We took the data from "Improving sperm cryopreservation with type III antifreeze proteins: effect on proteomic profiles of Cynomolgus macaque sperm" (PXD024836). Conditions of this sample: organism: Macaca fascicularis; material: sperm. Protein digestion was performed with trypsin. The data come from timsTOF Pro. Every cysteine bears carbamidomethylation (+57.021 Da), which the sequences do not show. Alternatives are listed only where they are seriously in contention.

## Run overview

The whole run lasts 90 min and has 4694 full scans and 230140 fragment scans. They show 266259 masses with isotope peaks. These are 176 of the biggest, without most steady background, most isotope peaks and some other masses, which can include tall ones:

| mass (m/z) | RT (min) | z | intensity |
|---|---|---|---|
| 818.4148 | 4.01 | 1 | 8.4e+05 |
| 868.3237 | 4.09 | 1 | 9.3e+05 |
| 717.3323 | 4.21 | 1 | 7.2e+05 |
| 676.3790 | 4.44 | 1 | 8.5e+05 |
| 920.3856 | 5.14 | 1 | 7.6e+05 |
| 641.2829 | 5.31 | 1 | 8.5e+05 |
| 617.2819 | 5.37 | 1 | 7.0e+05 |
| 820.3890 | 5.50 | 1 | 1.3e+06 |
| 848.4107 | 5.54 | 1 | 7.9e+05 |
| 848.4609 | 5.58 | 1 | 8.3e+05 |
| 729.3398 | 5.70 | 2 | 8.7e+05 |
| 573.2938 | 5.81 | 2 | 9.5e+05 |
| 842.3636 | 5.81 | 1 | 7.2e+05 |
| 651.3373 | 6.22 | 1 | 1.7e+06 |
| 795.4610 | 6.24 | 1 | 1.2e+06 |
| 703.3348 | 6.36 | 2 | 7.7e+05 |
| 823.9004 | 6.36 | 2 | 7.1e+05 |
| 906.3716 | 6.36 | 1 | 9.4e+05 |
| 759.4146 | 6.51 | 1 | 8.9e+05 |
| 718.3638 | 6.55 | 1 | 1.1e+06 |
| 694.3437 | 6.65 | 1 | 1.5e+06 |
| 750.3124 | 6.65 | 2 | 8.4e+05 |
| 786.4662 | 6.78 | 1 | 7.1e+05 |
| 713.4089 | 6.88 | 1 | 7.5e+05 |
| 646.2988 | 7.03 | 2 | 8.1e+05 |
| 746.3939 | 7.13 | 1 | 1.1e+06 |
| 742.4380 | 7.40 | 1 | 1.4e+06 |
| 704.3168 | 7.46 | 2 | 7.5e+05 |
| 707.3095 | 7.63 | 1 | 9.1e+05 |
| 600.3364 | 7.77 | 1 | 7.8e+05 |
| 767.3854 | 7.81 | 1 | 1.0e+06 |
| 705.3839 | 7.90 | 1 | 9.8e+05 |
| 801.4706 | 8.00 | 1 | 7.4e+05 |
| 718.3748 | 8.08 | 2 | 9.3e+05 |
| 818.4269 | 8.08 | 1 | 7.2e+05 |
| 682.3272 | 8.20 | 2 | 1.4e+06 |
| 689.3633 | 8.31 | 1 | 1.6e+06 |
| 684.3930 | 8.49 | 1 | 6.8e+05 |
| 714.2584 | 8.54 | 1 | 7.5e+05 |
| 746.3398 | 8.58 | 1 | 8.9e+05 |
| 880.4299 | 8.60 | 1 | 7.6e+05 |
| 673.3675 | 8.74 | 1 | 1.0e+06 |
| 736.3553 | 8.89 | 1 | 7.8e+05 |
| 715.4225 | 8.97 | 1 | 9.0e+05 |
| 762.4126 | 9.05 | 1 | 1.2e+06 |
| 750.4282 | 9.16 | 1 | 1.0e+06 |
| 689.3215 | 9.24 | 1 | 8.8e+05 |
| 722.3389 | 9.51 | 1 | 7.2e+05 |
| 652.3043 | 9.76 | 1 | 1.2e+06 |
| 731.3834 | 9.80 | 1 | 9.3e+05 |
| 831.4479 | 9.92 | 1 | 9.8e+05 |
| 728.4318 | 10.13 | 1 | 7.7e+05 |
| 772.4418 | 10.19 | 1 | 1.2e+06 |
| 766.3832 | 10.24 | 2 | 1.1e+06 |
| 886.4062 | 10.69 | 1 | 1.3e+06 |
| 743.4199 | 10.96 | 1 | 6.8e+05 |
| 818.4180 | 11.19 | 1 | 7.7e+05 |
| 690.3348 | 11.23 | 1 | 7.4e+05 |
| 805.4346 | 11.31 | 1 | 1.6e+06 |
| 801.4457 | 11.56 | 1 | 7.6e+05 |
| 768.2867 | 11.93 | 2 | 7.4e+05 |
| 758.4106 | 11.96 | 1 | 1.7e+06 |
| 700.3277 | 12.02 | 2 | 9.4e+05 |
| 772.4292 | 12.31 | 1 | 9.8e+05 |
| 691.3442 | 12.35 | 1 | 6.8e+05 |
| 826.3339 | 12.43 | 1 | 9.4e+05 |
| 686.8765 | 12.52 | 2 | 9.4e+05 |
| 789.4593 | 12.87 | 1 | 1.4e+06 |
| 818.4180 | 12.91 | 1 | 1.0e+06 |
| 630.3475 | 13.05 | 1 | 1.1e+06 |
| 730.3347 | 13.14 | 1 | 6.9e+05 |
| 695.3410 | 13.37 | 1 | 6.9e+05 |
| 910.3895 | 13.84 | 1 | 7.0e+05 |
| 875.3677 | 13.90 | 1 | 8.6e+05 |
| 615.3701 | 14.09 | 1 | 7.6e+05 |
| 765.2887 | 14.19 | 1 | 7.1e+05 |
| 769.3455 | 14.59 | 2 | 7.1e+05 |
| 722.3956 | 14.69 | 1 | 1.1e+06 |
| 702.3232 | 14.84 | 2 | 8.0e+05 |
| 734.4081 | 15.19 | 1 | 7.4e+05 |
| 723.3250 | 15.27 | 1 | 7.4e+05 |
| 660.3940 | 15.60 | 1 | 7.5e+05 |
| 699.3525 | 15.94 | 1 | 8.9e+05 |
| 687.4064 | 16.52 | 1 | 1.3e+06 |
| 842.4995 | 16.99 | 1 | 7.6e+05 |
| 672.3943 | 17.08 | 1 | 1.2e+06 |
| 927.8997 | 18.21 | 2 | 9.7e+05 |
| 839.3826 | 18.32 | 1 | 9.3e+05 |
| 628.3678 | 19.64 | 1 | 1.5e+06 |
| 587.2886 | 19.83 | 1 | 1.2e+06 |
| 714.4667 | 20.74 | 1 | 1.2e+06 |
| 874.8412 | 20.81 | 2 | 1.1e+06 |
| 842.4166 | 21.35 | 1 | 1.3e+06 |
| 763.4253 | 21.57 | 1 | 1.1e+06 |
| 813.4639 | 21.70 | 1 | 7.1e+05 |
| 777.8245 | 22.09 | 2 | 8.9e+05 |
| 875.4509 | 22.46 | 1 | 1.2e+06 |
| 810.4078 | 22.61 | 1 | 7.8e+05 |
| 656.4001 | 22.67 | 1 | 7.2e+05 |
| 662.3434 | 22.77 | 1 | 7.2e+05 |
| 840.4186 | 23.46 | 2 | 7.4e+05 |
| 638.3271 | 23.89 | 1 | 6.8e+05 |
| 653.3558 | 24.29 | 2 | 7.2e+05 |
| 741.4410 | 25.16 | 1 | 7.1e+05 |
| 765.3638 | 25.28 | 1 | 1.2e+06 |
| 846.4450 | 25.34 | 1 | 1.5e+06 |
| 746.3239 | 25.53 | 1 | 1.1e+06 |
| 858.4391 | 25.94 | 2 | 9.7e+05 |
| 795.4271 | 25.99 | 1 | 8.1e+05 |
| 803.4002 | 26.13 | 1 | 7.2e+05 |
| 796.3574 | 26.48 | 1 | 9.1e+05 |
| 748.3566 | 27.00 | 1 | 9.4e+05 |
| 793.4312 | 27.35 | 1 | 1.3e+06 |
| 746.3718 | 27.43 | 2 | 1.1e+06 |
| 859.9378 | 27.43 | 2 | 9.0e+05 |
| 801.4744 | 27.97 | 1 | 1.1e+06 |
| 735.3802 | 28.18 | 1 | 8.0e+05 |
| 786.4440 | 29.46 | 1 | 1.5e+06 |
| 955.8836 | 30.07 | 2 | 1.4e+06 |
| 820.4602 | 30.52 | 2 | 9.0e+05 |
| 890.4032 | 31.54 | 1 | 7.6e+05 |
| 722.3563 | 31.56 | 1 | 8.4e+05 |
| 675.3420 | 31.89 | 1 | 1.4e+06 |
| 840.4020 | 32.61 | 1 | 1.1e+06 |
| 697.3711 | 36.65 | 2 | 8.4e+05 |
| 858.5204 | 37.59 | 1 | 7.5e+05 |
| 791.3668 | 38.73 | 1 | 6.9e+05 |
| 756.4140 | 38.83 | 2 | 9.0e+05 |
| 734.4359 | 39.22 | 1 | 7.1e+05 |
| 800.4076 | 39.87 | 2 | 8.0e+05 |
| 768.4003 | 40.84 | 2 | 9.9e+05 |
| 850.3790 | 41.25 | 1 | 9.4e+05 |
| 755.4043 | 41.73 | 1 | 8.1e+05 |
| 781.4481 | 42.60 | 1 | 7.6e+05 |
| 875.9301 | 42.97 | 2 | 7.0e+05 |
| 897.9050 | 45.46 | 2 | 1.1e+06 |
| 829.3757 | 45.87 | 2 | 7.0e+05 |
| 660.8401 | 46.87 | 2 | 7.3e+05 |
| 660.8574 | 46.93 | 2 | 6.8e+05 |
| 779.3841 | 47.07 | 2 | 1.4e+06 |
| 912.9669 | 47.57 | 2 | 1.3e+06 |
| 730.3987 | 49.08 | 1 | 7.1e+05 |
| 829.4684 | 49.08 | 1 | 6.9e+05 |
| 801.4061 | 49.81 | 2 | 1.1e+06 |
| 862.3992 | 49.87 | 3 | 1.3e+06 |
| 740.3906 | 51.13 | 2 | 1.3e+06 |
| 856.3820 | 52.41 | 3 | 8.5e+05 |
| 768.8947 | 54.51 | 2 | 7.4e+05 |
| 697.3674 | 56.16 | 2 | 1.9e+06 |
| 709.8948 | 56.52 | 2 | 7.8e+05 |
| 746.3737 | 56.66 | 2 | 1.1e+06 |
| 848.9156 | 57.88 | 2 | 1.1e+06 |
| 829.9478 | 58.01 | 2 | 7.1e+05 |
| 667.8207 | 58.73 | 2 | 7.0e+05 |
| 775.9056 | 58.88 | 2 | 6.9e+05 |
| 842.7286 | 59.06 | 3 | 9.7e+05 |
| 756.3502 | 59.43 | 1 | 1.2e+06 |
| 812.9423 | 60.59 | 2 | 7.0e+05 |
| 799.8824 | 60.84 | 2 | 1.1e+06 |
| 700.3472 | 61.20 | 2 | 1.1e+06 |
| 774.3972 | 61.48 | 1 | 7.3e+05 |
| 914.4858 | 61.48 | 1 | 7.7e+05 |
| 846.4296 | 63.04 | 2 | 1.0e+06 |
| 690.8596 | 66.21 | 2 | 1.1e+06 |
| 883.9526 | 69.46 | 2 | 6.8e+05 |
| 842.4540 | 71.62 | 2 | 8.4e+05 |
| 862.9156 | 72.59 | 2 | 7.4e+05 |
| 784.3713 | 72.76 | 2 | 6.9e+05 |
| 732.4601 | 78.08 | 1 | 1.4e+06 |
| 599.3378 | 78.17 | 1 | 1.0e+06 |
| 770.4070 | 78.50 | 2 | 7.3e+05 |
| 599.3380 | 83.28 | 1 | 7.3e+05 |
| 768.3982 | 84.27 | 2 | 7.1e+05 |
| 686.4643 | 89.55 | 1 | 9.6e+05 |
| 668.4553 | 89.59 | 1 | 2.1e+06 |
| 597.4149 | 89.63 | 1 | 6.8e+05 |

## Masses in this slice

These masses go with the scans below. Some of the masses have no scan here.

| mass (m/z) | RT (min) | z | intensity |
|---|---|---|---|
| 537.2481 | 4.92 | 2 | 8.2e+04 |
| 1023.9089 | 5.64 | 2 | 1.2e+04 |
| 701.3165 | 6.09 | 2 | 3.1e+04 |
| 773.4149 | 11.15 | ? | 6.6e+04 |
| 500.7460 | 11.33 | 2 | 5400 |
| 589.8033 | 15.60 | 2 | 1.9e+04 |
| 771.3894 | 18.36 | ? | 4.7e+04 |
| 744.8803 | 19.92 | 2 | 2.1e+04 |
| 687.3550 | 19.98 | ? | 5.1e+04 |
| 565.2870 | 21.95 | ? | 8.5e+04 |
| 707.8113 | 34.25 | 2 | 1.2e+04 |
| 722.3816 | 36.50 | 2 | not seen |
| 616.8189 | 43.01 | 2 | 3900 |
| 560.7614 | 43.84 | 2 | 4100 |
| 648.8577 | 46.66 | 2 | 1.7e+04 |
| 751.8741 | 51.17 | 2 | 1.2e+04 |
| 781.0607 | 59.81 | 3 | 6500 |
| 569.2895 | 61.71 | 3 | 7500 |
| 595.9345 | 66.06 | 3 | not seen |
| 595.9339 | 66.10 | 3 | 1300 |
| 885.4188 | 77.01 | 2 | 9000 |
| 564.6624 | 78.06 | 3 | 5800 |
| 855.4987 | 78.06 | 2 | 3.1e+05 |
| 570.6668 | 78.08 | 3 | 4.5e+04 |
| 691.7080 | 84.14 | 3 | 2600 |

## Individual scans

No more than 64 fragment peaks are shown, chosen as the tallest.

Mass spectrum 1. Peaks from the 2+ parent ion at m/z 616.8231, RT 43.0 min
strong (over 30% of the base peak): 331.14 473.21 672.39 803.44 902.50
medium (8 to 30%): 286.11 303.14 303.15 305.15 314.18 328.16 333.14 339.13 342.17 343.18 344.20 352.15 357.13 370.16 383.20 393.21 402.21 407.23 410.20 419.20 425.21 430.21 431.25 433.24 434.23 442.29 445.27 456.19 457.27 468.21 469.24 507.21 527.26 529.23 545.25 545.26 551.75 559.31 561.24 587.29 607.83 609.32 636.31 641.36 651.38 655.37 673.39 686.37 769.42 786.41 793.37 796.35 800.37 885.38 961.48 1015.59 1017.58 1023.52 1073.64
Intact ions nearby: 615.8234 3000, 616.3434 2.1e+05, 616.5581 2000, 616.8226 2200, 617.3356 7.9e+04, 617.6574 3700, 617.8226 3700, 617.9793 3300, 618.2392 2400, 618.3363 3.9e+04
Peptide: CGLVMLNNLAK (very strong)
Peak annotations: 303.15 is a3, 331.14 is b3, 344.20 is internal LVM, 430.21 is b4, 445.27 is y4, 559.31 is y5, 561.24 is b5, 655.37 is y6-17, 672.39 is y6, 786.41 is y7-17, 803.44 is y7, 885.38 is b8-17, 902.50 is y8, 1015.59 is y9

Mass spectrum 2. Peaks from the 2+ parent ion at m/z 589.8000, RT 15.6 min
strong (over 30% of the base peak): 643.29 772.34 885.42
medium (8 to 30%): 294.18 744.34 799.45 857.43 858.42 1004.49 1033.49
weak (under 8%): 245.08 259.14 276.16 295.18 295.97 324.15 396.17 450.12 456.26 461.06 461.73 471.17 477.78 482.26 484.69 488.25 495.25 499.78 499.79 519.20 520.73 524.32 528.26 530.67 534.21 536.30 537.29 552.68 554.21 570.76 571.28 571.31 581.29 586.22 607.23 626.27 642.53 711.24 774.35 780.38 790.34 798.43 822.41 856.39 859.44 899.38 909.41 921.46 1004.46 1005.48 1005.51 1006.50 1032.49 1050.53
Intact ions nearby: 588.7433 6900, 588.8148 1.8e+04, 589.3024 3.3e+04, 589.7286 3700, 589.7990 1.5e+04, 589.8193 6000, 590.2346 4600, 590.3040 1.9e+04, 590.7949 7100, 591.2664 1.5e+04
Peptide: LREEDEIFK (very strong)
Peak annotations: 294.18 is y2, 536.30 is y4, 581.29 is parent-17(2+), 626.27 is b5-17, 643.29 is b5, 744.34 is a6, 772.34 is b6, 780.38 is y6, 857.43 is a7, 885.42 is b7, 909.41 is y7, 1004.49 is a8, 1032.49 is b8

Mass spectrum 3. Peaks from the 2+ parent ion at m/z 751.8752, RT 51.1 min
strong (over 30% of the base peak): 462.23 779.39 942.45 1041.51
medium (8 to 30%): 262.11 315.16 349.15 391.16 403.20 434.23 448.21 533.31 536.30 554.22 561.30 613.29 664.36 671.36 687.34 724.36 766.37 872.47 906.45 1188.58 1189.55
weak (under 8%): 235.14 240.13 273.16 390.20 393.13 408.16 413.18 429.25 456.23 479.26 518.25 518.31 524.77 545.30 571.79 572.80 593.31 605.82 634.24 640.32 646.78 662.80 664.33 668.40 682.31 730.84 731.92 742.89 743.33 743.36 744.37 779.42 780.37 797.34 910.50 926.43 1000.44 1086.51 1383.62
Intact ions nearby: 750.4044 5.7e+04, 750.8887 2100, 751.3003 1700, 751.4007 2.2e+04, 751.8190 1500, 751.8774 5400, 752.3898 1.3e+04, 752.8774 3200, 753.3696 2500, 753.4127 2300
Peptide: ISNFVYDQFIEK (very strong)
Peak annotations: 315.16 is b3, 349.15 is internal SNF, 390.20 is y6(2+), 448.21 is internal SNFV, 462.23 is b4, 533.31 is a5, 536.30 is y4, 554.22 is internal YDQF, 561.30 is b5, 664.36 is y5, 724.36 is b6, 743.36 is parent-17(2+), 779.39 is y6, 942.45 is y7, 1041.51 is y8, 1188.58 is y9

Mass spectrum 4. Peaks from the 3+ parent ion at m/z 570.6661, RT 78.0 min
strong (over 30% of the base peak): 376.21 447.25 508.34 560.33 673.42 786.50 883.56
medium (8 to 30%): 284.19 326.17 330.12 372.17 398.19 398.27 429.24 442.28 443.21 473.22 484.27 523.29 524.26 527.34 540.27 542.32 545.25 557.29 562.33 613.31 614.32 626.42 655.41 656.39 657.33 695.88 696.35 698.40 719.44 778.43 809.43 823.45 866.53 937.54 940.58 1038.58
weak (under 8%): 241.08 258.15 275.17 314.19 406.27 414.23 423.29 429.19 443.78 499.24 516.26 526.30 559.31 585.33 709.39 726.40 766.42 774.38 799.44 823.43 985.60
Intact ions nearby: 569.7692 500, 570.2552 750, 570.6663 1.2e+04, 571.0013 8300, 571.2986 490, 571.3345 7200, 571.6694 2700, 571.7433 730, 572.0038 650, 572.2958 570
Peptide: GLLAEELTPLILATQK (very strong)
Peak annotations: 258.15 is y2-17, 275.17 is y2, 284.19 is b3, 330.12 is internal AEE, 372.17 is internal EEL, 376.21 is y3, 414.23 is internal LATQ, 429.24 is y4-18, 442.28 is y8(2+), 443.21 is internal LAEE, 447.25 is y4, 473.22 is internal EELT, 484.27 is b5, 508.34 is internal PLILA, 542.32 is y5-18, 560.33 is y5, 613.31 is b6, 655.41 is y6-18, 656.39 is y6-17, 673.42 is y6, 698.40 is a7, 726.40 is b7, 786.50 is y7, 809.43 is b8-18, 866.53 is y8-17, 883.56 is y8

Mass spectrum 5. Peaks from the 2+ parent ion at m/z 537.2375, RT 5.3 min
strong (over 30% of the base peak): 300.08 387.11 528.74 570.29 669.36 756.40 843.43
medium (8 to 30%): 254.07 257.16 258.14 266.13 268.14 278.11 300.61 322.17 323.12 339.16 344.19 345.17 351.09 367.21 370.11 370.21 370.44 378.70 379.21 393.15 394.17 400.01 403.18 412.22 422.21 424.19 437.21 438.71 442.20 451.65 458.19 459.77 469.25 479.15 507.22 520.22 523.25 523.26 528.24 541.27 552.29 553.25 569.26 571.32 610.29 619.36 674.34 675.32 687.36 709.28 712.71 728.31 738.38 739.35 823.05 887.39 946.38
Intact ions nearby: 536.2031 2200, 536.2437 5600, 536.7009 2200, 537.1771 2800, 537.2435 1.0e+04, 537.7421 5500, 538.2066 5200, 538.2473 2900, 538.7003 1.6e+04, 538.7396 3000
Peptide: DDSSVTGHQK (very strong)
Peak annotations: 257.16 is y2-18, 258.14 is y2-17, 300.08 is b3-18, 345.17 is internal SVTG, 378.70 is y7(2+), 387.11 is b4-18, 412.22 is y3, 422.21 is y8(2+), 424.19 is internal TGHQ, 469.25 is y4, 528.24 is parent-18(2+), 528.74 is parent-17(2+), 552.29 is y5-18, 570.29 is y5, 669.36 is y6, 738.38 is y7-18, 739.35 is y7-17, 756.40 is y7, 843.43 is y8

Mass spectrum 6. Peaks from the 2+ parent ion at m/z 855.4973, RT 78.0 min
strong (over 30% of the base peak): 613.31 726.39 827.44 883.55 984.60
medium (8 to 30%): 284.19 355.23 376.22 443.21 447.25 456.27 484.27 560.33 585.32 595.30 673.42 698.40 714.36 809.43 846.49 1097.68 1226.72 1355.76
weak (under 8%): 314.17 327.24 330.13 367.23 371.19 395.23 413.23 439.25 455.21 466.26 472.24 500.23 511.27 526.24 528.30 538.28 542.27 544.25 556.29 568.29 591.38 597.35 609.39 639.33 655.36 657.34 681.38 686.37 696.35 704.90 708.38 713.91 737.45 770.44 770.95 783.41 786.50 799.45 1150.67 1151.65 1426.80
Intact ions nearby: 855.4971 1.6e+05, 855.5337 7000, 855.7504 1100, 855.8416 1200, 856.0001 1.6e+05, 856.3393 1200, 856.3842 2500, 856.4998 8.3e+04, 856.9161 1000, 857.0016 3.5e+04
Same neutral mass as scan 4, in a different charge state and at about the same time. The peaks in common include that scan's b6, b7, y3, y4, y5, y6, y7 and y8.
Peptide: GLLAEELTPLILATQK (very strong)
Peak annotations: 284.19 is b3, 314.17 is internal LAE, 327.24 is a4, 330.13 is internal AEE, 355.23 is b4, 376.22 is y3, 443.21 is internal LAEE, 447.25 is y4, 456.27 is a5, 466.26 is b5-18, 484.27 is b5, 560.33 is y5, 585.32 is a6, 595.30 is b6-18, 609.39 is internal PLILAT, 613.31 is b6, 673.42 is y6, 698.40 is a7, 704.90 is y13-18(2+), 708.38 is b7-18, 713.91 is y13(2+), 726.39 is b7, 770.44 is y14(2+), 770.95 is y14(2+) M+1, 786.50 is y7, 799.45 is a8, 809.43 is b8-18, 827.44 is b8, 846.49 is parent-18(2+), 883.55 is y8, 984.60 is y9, 1097.68 is y10, 1150.67 is b11, 1226.72 is y11, 1355.76 is y12, 1426.80 is y13

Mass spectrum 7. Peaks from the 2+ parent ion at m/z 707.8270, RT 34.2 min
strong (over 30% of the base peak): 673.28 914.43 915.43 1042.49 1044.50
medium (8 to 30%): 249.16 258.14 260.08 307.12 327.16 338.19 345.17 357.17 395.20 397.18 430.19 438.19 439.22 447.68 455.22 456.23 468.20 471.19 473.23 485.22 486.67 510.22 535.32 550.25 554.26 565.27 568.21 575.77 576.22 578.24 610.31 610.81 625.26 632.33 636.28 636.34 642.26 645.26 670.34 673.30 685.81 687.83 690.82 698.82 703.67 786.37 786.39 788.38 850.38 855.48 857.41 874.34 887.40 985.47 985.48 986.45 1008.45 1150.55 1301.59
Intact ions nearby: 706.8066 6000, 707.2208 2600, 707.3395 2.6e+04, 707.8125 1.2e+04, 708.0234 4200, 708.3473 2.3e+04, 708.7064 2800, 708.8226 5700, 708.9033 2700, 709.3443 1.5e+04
Peptide: GDSIGAGALYDYGR (very strong)
Peak annotations: 258.14 is internal SIG, 260.08 is b3, 395.20 is y3, 430.19 is b5, 510.22 is y4, 673.30 is y5, 698.82 is parent-18(2+), 786.37 is y6, 857.41 is y7, 914.43 is y8, 985.47 is y9, 1042.49 is y10

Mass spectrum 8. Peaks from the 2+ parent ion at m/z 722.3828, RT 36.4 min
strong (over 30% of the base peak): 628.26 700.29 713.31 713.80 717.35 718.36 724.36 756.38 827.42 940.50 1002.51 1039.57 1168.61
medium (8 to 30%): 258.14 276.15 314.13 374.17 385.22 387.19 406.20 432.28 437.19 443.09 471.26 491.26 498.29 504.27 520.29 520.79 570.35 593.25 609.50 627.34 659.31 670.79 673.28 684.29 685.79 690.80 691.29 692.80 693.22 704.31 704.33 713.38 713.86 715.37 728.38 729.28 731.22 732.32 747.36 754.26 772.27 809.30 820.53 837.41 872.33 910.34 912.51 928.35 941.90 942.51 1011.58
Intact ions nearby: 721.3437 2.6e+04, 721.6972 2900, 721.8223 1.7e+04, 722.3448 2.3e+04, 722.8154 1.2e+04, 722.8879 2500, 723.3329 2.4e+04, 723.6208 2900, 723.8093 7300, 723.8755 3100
Peptide: RLDIEEALVEEK (very strong)
Peak annotations: 258.14 is y2-18, 276.15 is y2, 385.22 is b3, 387.19 is y3-18, 498.29 is b4, 504.27 is y4, 520.29 is b9(2+), 520.79 is b9(2+) M+1, 627.34 is b5, 713.38 is parent-18(2+), 713.86 is parent-17(2+), 728.38 is a6, 756.38 is b6, 827.42 is b7, 912.51 is a8, 940.50 is b8, 1039.57 is b9, 1168.61 is b10

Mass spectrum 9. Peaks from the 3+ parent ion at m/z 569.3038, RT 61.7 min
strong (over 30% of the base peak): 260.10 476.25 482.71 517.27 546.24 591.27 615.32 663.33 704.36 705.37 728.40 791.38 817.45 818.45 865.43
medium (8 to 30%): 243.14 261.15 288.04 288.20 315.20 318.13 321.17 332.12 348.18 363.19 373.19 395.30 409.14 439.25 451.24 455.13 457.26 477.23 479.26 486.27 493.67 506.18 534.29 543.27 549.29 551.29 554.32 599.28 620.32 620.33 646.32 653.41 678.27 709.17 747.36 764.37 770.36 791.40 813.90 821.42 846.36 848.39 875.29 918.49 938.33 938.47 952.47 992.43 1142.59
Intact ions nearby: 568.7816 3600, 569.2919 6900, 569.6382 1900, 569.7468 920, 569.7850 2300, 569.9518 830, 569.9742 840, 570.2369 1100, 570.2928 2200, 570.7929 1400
Peptide: MQLLEIITTEK(carb)TSR (strong)
Peak annotations: 260.10 is b2, 363.19 is y3, 373.19 is b3, 457.26 is internal EIIT, 486.27 is b4, 517.27 is y4-17, 534.29 is y4, 615.32 is b5, 646.32 is y5-17, 663.33 is y5, 728.40 is b6, 747.36 is y6-17, 764.37 is y6, 848.39 is y7-17, 865.43 is y7

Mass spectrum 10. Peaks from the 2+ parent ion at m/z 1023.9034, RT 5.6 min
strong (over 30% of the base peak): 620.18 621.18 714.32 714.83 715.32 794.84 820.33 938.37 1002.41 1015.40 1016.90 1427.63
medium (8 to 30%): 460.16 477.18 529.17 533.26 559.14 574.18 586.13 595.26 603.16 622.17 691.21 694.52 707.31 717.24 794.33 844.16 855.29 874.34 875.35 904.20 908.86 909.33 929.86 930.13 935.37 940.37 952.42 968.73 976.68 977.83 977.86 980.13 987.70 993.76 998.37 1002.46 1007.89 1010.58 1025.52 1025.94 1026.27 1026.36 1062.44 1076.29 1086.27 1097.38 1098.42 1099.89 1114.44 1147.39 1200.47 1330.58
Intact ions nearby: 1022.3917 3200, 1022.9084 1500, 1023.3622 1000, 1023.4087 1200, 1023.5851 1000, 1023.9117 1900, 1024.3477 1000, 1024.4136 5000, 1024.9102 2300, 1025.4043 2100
Peptide: GNQCCPPK(carb)QNQCCQPK (very weak); else GNQCCPPKQNQCCQPK(carb) (very weak)
Peak annotations (best match): 460.16 is b4, 603.16 is b5-17, 620.18 is b5, 714.32 is y11(2+), 717.24 is b6, 794.33 is y12(2+), 820.33 is y6, 874.34 is y13(2+), 929.86 is y14-17(2+), 938.37 is y14(2+), 1015.40 is parent-17(2+), 1062.44 is y8, 1330.58 is y10, 1427.63 is y11

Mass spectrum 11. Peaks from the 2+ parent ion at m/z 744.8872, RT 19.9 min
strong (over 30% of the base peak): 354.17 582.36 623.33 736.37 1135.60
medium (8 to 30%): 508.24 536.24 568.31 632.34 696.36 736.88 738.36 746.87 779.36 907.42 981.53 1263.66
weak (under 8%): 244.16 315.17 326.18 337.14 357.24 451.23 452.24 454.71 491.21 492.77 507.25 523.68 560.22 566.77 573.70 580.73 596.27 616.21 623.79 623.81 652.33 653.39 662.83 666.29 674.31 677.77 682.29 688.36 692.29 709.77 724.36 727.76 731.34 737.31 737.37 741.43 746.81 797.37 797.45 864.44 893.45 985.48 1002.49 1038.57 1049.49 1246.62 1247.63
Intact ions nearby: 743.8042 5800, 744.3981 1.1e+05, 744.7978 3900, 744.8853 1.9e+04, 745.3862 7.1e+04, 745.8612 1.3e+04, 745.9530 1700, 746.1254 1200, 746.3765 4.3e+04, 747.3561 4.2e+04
Peptide: PQQPGPSGSAPQLPK (very strong)
Peak annotations: 244.16 is y2, 326.18 is a3, 337.14 is b3-17, 354.17 is b3, 357.24 is y3, 451.23 is b4, 491.21 is b5-17, 508.24 is b5, 568.31 is y12(2+), 582.36 is y5, 623.33 is y13-18(2+), 623.81 is y13-17(2+), 632.34 is y13(2+), 653.39 is y6, 674.31 is b7-18, 696.36 is y14(2+), 731.34 is b8-18, 736.37 is parent-17(2+), 797.45 is y8, 907.42 is b10, 981.53 is y10, 1038.57 is y11, 1135.60 is y12, 1246.62 is y13-17, 1247.63 is y13-17 M+1, 1263.66 is y13

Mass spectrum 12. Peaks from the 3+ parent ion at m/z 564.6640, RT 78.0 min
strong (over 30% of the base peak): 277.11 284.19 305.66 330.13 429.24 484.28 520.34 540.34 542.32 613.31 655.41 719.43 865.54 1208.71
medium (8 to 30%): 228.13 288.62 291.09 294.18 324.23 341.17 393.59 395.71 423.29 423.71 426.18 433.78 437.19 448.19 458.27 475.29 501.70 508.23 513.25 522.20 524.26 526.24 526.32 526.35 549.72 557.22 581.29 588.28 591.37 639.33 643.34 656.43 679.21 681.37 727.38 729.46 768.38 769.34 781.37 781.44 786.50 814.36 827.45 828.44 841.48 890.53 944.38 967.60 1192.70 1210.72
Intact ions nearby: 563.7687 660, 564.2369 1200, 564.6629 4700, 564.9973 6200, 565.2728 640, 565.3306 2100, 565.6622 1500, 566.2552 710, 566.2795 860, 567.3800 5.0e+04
Peptide: GLLAEELTPLILAT(-h2o)QK (very weak)
Peak annotations: 284.19 is b3, 330.13 is internal AEE, 341.17 is y3-17, 429.24 is y4, 475.29 is y9-17(2+), 484.28 is b5, 540.34 is y10(2+), 542.32 is y5, 613.31 is b6, 655.41 is y6, 827.45 is b8, 865.54 is y8, 1208.71 is y11

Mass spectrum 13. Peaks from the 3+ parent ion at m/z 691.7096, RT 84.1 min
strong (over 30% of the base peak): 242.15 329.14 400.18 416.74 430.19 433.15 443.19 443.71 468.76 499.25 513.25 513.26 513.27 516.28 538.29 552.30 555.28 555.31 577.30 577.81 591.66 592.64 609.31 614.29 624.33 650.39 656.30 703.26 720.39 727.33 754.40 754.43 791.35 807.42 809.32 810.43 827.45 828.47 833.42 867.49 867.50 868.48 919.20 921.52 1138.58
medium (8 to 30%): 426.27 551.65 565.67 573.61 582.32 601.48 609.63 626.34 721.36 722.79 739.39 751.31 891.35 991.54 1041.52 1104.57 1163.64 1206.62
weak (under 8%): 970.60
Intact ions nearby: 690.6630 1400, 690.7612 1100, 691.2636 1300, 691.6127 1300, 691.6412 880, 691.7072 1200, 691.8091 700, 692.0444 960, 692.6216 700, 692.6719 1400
Peptide: AQEALLQLSQALSLMETVK (very strong)
Peak annotations: 329.14 is b3, 400.18 is b4, 426.27 is internal ALLQ, 513.27 is b5, 582.32 is y16(3+), 609.31 is b6-17, 626.34 is b6, 720.39 is y6, 754.40 is b7, 807.42 is y7, 828.47 is y15-18(2+), 867.50 is b8, 991.54 is y9, 1206.62 is y11

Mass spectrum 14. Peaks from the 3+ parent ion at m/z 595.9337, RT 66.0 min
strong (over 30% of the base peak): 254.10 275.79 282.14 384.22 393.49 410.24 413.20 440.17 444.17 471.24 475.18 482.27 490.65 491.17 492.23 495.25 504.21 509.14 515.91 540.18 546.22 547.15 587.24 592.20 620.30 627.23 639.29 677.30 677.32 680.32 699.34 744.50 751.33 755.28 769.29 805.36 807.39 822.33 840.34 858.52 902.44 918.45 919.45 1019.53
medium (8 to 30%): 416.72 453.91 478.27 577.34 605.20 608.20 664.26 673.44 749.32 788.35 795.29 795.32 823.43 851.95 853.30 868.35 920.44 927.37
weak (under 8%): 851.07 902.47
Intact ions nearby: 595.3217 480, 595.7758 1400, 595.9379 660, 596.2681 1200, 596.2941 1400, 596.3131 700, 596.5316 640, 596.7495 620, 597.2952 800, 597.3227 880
Peptide: IDDM(ox)MFVLQGQWMR (moderate); else IDDMM(ox)FVLQGQWMR (very weak)
Peak annotations (best match): 491.17 is b4, 492.23 is y3, 620.30 is y4, 677.32 is y5, 769.29 is b6, 788.35 is y6-17, 805.36 is y6, 868.35 is b7, 918.45 is y7

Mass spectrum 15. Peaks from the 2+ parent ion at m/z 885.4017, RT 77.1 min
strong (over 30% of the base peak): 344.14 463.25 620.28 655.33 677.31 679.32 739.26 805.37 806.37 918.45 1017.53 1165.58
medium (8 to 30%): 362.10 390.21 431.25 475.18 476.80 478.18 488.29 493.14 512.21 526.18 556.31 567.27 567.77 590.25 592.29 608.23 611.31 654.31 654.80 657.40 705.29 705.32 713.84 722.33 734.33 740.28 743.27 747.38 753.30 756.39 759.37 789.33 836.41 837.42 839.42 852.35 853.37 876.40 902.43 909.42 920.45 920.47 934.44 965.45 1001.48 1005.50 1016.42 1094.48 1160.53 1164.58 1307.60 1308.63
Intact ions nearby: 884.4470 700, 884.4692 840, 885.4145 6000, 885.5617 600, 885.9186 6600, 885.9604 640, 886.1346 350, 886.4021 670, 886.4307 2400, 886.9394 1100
Peptide: IDDMMFVLQGQWMR (very strong)
Peak annotations: 344.14 is b3, 362.10 is internal DDM, 475.18 is b4, 493.14 is internal DDMM, 620.28 is y4, 677.31 is y5, 705.32 is y11-17(2+), 713.84 is y11(2+), 753.30 is b6, 805.37 is y6, 852.35 is b7, 876.40 is parent-18(2+), 918.45 is y7, 965.45 is b8, 1017.53 is y8, 1164.58 is y9

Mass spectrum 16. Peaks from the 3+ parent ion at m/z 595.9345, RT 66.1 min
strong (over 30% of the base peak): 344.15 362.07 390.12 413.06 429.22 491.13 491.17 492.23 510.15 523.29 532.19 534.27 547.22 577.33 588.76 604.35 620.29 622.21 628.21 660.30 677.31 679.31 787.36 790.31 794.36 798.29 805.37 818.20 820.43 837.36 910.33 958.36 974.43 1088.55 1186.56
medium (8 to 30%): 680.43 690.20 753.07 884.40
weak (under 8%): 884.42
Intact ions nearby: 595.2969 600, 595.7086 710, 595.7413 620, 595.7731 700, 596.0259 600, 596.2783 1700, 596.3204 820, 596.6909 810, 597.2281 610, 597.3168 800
Against scan 15, the neutral mass is about 15.99 Da heavier. Shared peaks include scan 15's y4, y5 and y6. Shifted by that mass: that scan's b4 to 491.17.
Peptide: IDDM(ox)MFVLQGQWMR (weak); else IDDMM(ox)FVLQGQWMR (very weak)
Peak annotations (best match): 344.15 is b3, 491.17 is b4, 492.23 is y3, 620.29 is y4, 622.21 is b5, 660.30 is y5-17, 677.31 is y5, 805.37 is y6

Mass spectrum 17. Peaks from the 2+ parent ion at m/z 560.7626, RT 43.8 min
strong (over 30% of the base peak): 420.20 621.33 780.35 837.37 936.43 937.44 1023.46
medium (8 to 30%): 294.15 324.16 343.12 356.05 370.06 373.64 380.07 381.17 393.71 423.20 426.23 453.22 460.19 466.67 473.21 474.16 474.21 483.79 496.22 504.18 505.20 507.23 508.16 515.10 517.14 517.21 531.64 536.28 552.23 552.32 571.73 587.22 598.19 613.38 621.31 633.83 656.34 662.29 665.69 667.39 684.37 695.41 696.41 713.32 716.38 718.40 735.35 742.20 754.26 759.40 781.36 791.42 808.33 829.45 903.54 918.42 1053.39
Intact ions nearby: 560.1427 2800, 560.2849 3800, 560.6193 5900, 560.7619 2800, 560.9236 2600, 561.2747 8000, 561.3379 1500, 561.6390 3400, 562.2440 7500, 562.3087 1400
Peptide: PSVGCISGSEK (very strong)
Peak annotations: 420.20 is y4, 507.23 is y5, 780.35 is y7, 837.37 is y8, 918.42 is y9-18, 936.43 is y9, 1023.46 is y10

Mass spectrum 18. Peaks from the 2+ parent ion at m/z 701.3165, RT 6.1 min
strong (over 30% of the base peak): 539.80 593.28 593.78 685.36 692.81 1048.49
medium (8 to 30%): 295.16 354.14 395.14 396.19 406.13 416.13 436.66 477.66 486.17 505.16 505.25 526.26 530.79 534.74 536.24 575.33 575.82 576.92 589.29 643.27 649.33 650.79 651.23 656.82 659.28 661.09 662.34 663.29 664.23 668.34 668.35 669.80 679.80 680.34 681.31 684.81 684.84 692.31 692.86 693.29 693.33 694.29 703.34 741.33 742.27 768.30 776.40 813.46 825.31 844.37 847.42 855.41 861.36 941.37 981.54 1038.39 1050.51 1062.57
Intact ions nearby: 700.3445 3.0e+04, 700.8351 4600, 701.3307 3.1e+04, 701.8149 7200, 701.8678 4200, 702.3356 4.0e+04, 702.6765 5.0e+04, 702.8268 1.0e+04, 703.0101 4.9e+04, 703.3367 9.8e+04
Peptide: TDHCLNEANVTK (strong)
Peak annotations: 354.14 is b3, 650.79 is y11(2+), 692.31 is parent-18(2+), 692.81 is parent-17(2+), 941.37 is b8, 1038.39 is b9-17, 1048.49 is y9

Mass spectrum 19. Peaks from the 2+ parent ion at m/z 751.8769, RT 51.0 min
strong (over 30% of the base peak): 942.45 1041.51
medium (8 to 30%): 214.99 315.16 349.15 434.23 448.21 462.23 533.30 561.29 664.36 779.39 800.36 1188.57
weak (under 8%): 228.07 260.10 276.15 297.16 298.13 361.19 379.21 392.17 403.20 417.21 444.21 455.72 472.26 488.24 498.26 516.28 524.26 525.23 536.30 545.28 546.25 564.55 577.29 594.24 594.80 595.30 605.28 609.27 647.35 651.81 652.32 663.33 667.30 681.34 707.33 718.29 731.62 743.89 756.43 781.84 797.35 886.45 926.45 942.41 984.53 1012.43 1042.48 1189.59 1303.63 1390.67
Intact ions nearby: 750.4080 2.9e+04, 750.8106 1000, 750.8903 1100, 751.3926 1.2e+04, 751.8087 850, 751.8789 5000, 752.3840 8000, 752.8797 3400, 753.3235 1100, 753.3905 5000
The same precursor as scan 3 and at about the same time. Recurring here: scan 3's b4, b5, y4, y5, y6, y7, y8 and y9.
Peptide: ISNFVYDQFIEK (very strong)
Peak annotations: 276.15 is y2, 298.13 is b3-17, 315.16 is b3, 349.15 is internal SNF, 434.23 is a4, 444.21 is b4-18, 448.21 is internal SNFV, 462.23 is b4, 525.23 is internal FVYD, 533.30 is a5, 536.30 is y4, 561.29 is b5, 594.80 is y9(2+), 647.35 is y5-17, 651.81 is y10(2+), 652.32 is y10(2+) M+1, 664.36 is y5, 707.33 is b6-17, 779.39 is y6, 942.45 is y7, 1041.51 is y8, 1188.57 is y9

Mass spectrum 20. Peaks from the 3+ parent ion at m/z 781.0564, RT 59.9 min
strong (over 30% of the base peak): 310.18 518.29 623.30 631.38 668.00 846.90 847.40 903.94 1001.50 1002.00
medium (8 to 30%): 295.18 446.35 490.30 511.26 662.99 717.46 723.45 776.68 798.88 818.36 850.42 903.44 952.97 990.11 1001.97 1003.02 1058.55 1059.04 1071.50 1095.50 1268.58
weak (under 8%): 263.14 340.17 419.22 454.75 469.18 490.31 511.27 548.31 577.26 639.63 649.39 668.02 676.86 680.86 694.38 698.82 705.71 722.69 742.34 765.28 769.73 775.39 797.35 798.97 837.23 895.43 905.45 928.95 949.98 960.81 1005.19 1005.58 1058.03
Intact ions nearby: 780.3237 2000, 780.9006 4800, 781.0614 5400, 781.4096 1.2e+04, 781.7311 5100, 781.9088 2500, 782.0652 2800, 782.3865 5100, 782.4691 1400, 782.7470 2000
Peptide: EPIPVLPTVHYNMGGIPTN(deam)YK (strong)
Peak annotations: 310.18 is y2, 419.22 is b4-18, 518.29 is b5-18, 623.30 is y5, 631.38 is b6-18, 649.39 is b6, 668.00 is y18(3+), 680.86 is b12(2+), 846.90 is y15(2+), 850.42 is y8, 903.44 is y16(2+), 903.94 is y16(2+) M+1, 949.98 is b18-18(2+), 952.97 is y17(2+), 1001.50 is y18(2+), 1002.00 is y18(2+) M+1, 1058.03 is y19(2+), 1095.50 is y10

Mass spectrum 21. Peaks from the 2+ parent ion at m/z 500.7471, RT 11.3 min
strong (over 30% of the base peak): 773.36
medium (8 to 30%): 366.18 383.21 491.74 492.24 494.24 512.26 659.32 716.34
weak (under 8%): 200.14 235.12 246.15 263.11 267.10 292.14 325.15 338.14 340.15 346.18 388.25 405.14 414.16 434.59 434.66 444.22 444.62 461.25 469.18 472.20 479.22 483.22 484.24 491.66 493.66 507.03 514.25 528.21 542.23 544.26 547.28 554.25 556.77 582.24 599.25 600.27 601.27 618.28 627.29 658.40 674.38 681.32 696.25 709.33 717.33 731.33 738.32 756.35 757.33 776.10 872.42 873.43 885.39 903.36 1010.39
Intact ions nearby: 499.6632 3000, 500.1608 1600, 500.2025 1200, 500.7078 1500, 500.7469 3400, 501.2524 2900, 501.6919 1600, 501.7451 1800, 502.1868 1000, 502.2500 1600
Peptide: QVGGFEHAR (very strong)
Peak annotations: 200.14 is a2, 246.15 is y2, 325.15 is b4-17, 366.18 is y3-17, 383.21 is y3, 491.74 is parent-18(2+), 492.24 is parent-17(2+), 494.24 is y4-18, 512.26 is y4, 600.27 is b6-18, 618.28 is b6, 659.32 is y5, 716.34 is y6, 738.32 is b7-17, 756.35 is y7-17, 773.36 is y7, 872.42 is y8

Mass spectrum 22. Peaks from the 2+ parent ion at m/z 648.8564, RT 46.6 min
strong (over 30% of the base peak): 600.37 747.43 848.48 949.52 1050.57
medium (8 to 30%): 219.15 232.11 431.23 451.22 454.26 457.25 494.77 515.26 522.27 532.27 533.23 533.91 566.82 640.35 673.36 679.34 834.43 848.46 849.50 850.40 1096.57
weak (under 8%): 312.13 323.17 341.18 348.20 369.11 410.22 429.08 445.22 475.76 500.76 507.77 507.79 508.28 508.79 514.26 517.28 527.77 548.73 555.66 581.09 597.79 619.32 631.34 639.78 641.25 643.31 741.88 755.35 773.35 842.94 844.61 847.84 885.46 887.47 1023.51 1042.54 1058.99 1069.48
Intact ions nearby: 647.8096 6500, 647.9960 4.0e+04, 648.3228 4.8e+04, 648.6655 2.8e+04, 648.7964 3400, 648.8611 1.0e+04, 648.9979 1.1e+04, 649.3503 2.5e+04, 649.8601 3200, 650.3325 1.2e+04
Peptide: FVTTTFPGSVLK (strong)
Peak annotations: 219.15 is a2, 341.18 is internal PGSV, 431.23 is b4-18, 451.22 is internal TTTF, 517.28 is y10-17(2+), 532.27 is b5-18, 566.82 is y11-17(2+), 600.37 is y6, 679.34 is b6-18, 747.43 is y7, 848.48 is y8, 949.52 is y9, 1050.57 is y10

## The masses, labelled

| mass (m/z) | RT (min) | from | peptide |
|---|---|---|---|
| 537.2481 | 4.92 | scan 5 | DDSSVTGHQK |
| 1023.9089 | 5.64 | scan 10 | GNQCCPPK(carb)QNQCCQPK (only a guess) |
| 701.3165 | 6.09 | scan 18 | TDHCLNEANVTK |
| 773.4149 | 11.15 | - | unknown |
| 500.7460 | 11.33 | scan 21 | QVGGFEHAR |
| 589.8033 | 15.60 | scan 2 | LREEDEIFK |
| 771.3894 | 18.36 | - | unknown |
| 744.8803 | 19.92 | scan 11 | PQQPGPSGSAPQLPK |
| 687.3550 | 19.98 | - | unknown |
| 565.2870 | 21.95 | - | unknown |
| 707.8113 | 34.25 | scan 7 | GDSIGAGALYDYGR |
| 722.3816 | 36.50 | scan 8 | RLDIEEALVEEK |
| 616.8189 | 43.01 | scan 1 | CGLVMLNNLAK |
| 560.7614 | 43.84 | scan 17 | PSVGCISGSEK |
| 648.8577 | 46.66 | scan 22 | FVTTTFPGSVLK |
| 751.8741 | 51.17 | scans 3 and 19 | ISNFVYDQFIEK |
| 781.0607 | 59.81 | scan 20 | EPIPVLPTVHYNMGGIPTN(deam)YK |
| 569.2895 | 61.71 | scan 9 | MQLLEIITTEK(carb)TSR |
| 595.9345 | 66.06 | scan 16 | IDDM(ox)MFVLQGQWMR (site uncertain) |
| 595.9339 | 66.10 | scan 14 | IDDM(ox)MFVLQGQWMR (site uncertain) |
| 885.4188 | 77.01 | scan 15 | IDDMMFVLQGQWMR |
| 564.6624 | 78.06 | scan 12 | GLLAEELTPLILAT(-h2o)QK (only a guess) |
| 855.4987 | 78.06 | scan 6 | GLLAEELTPLILATQK |
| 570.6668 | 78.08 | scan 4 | GLLAEELTPLILATQK |
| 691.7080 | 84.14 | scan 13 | AQEALLQLSQALSLMETVK |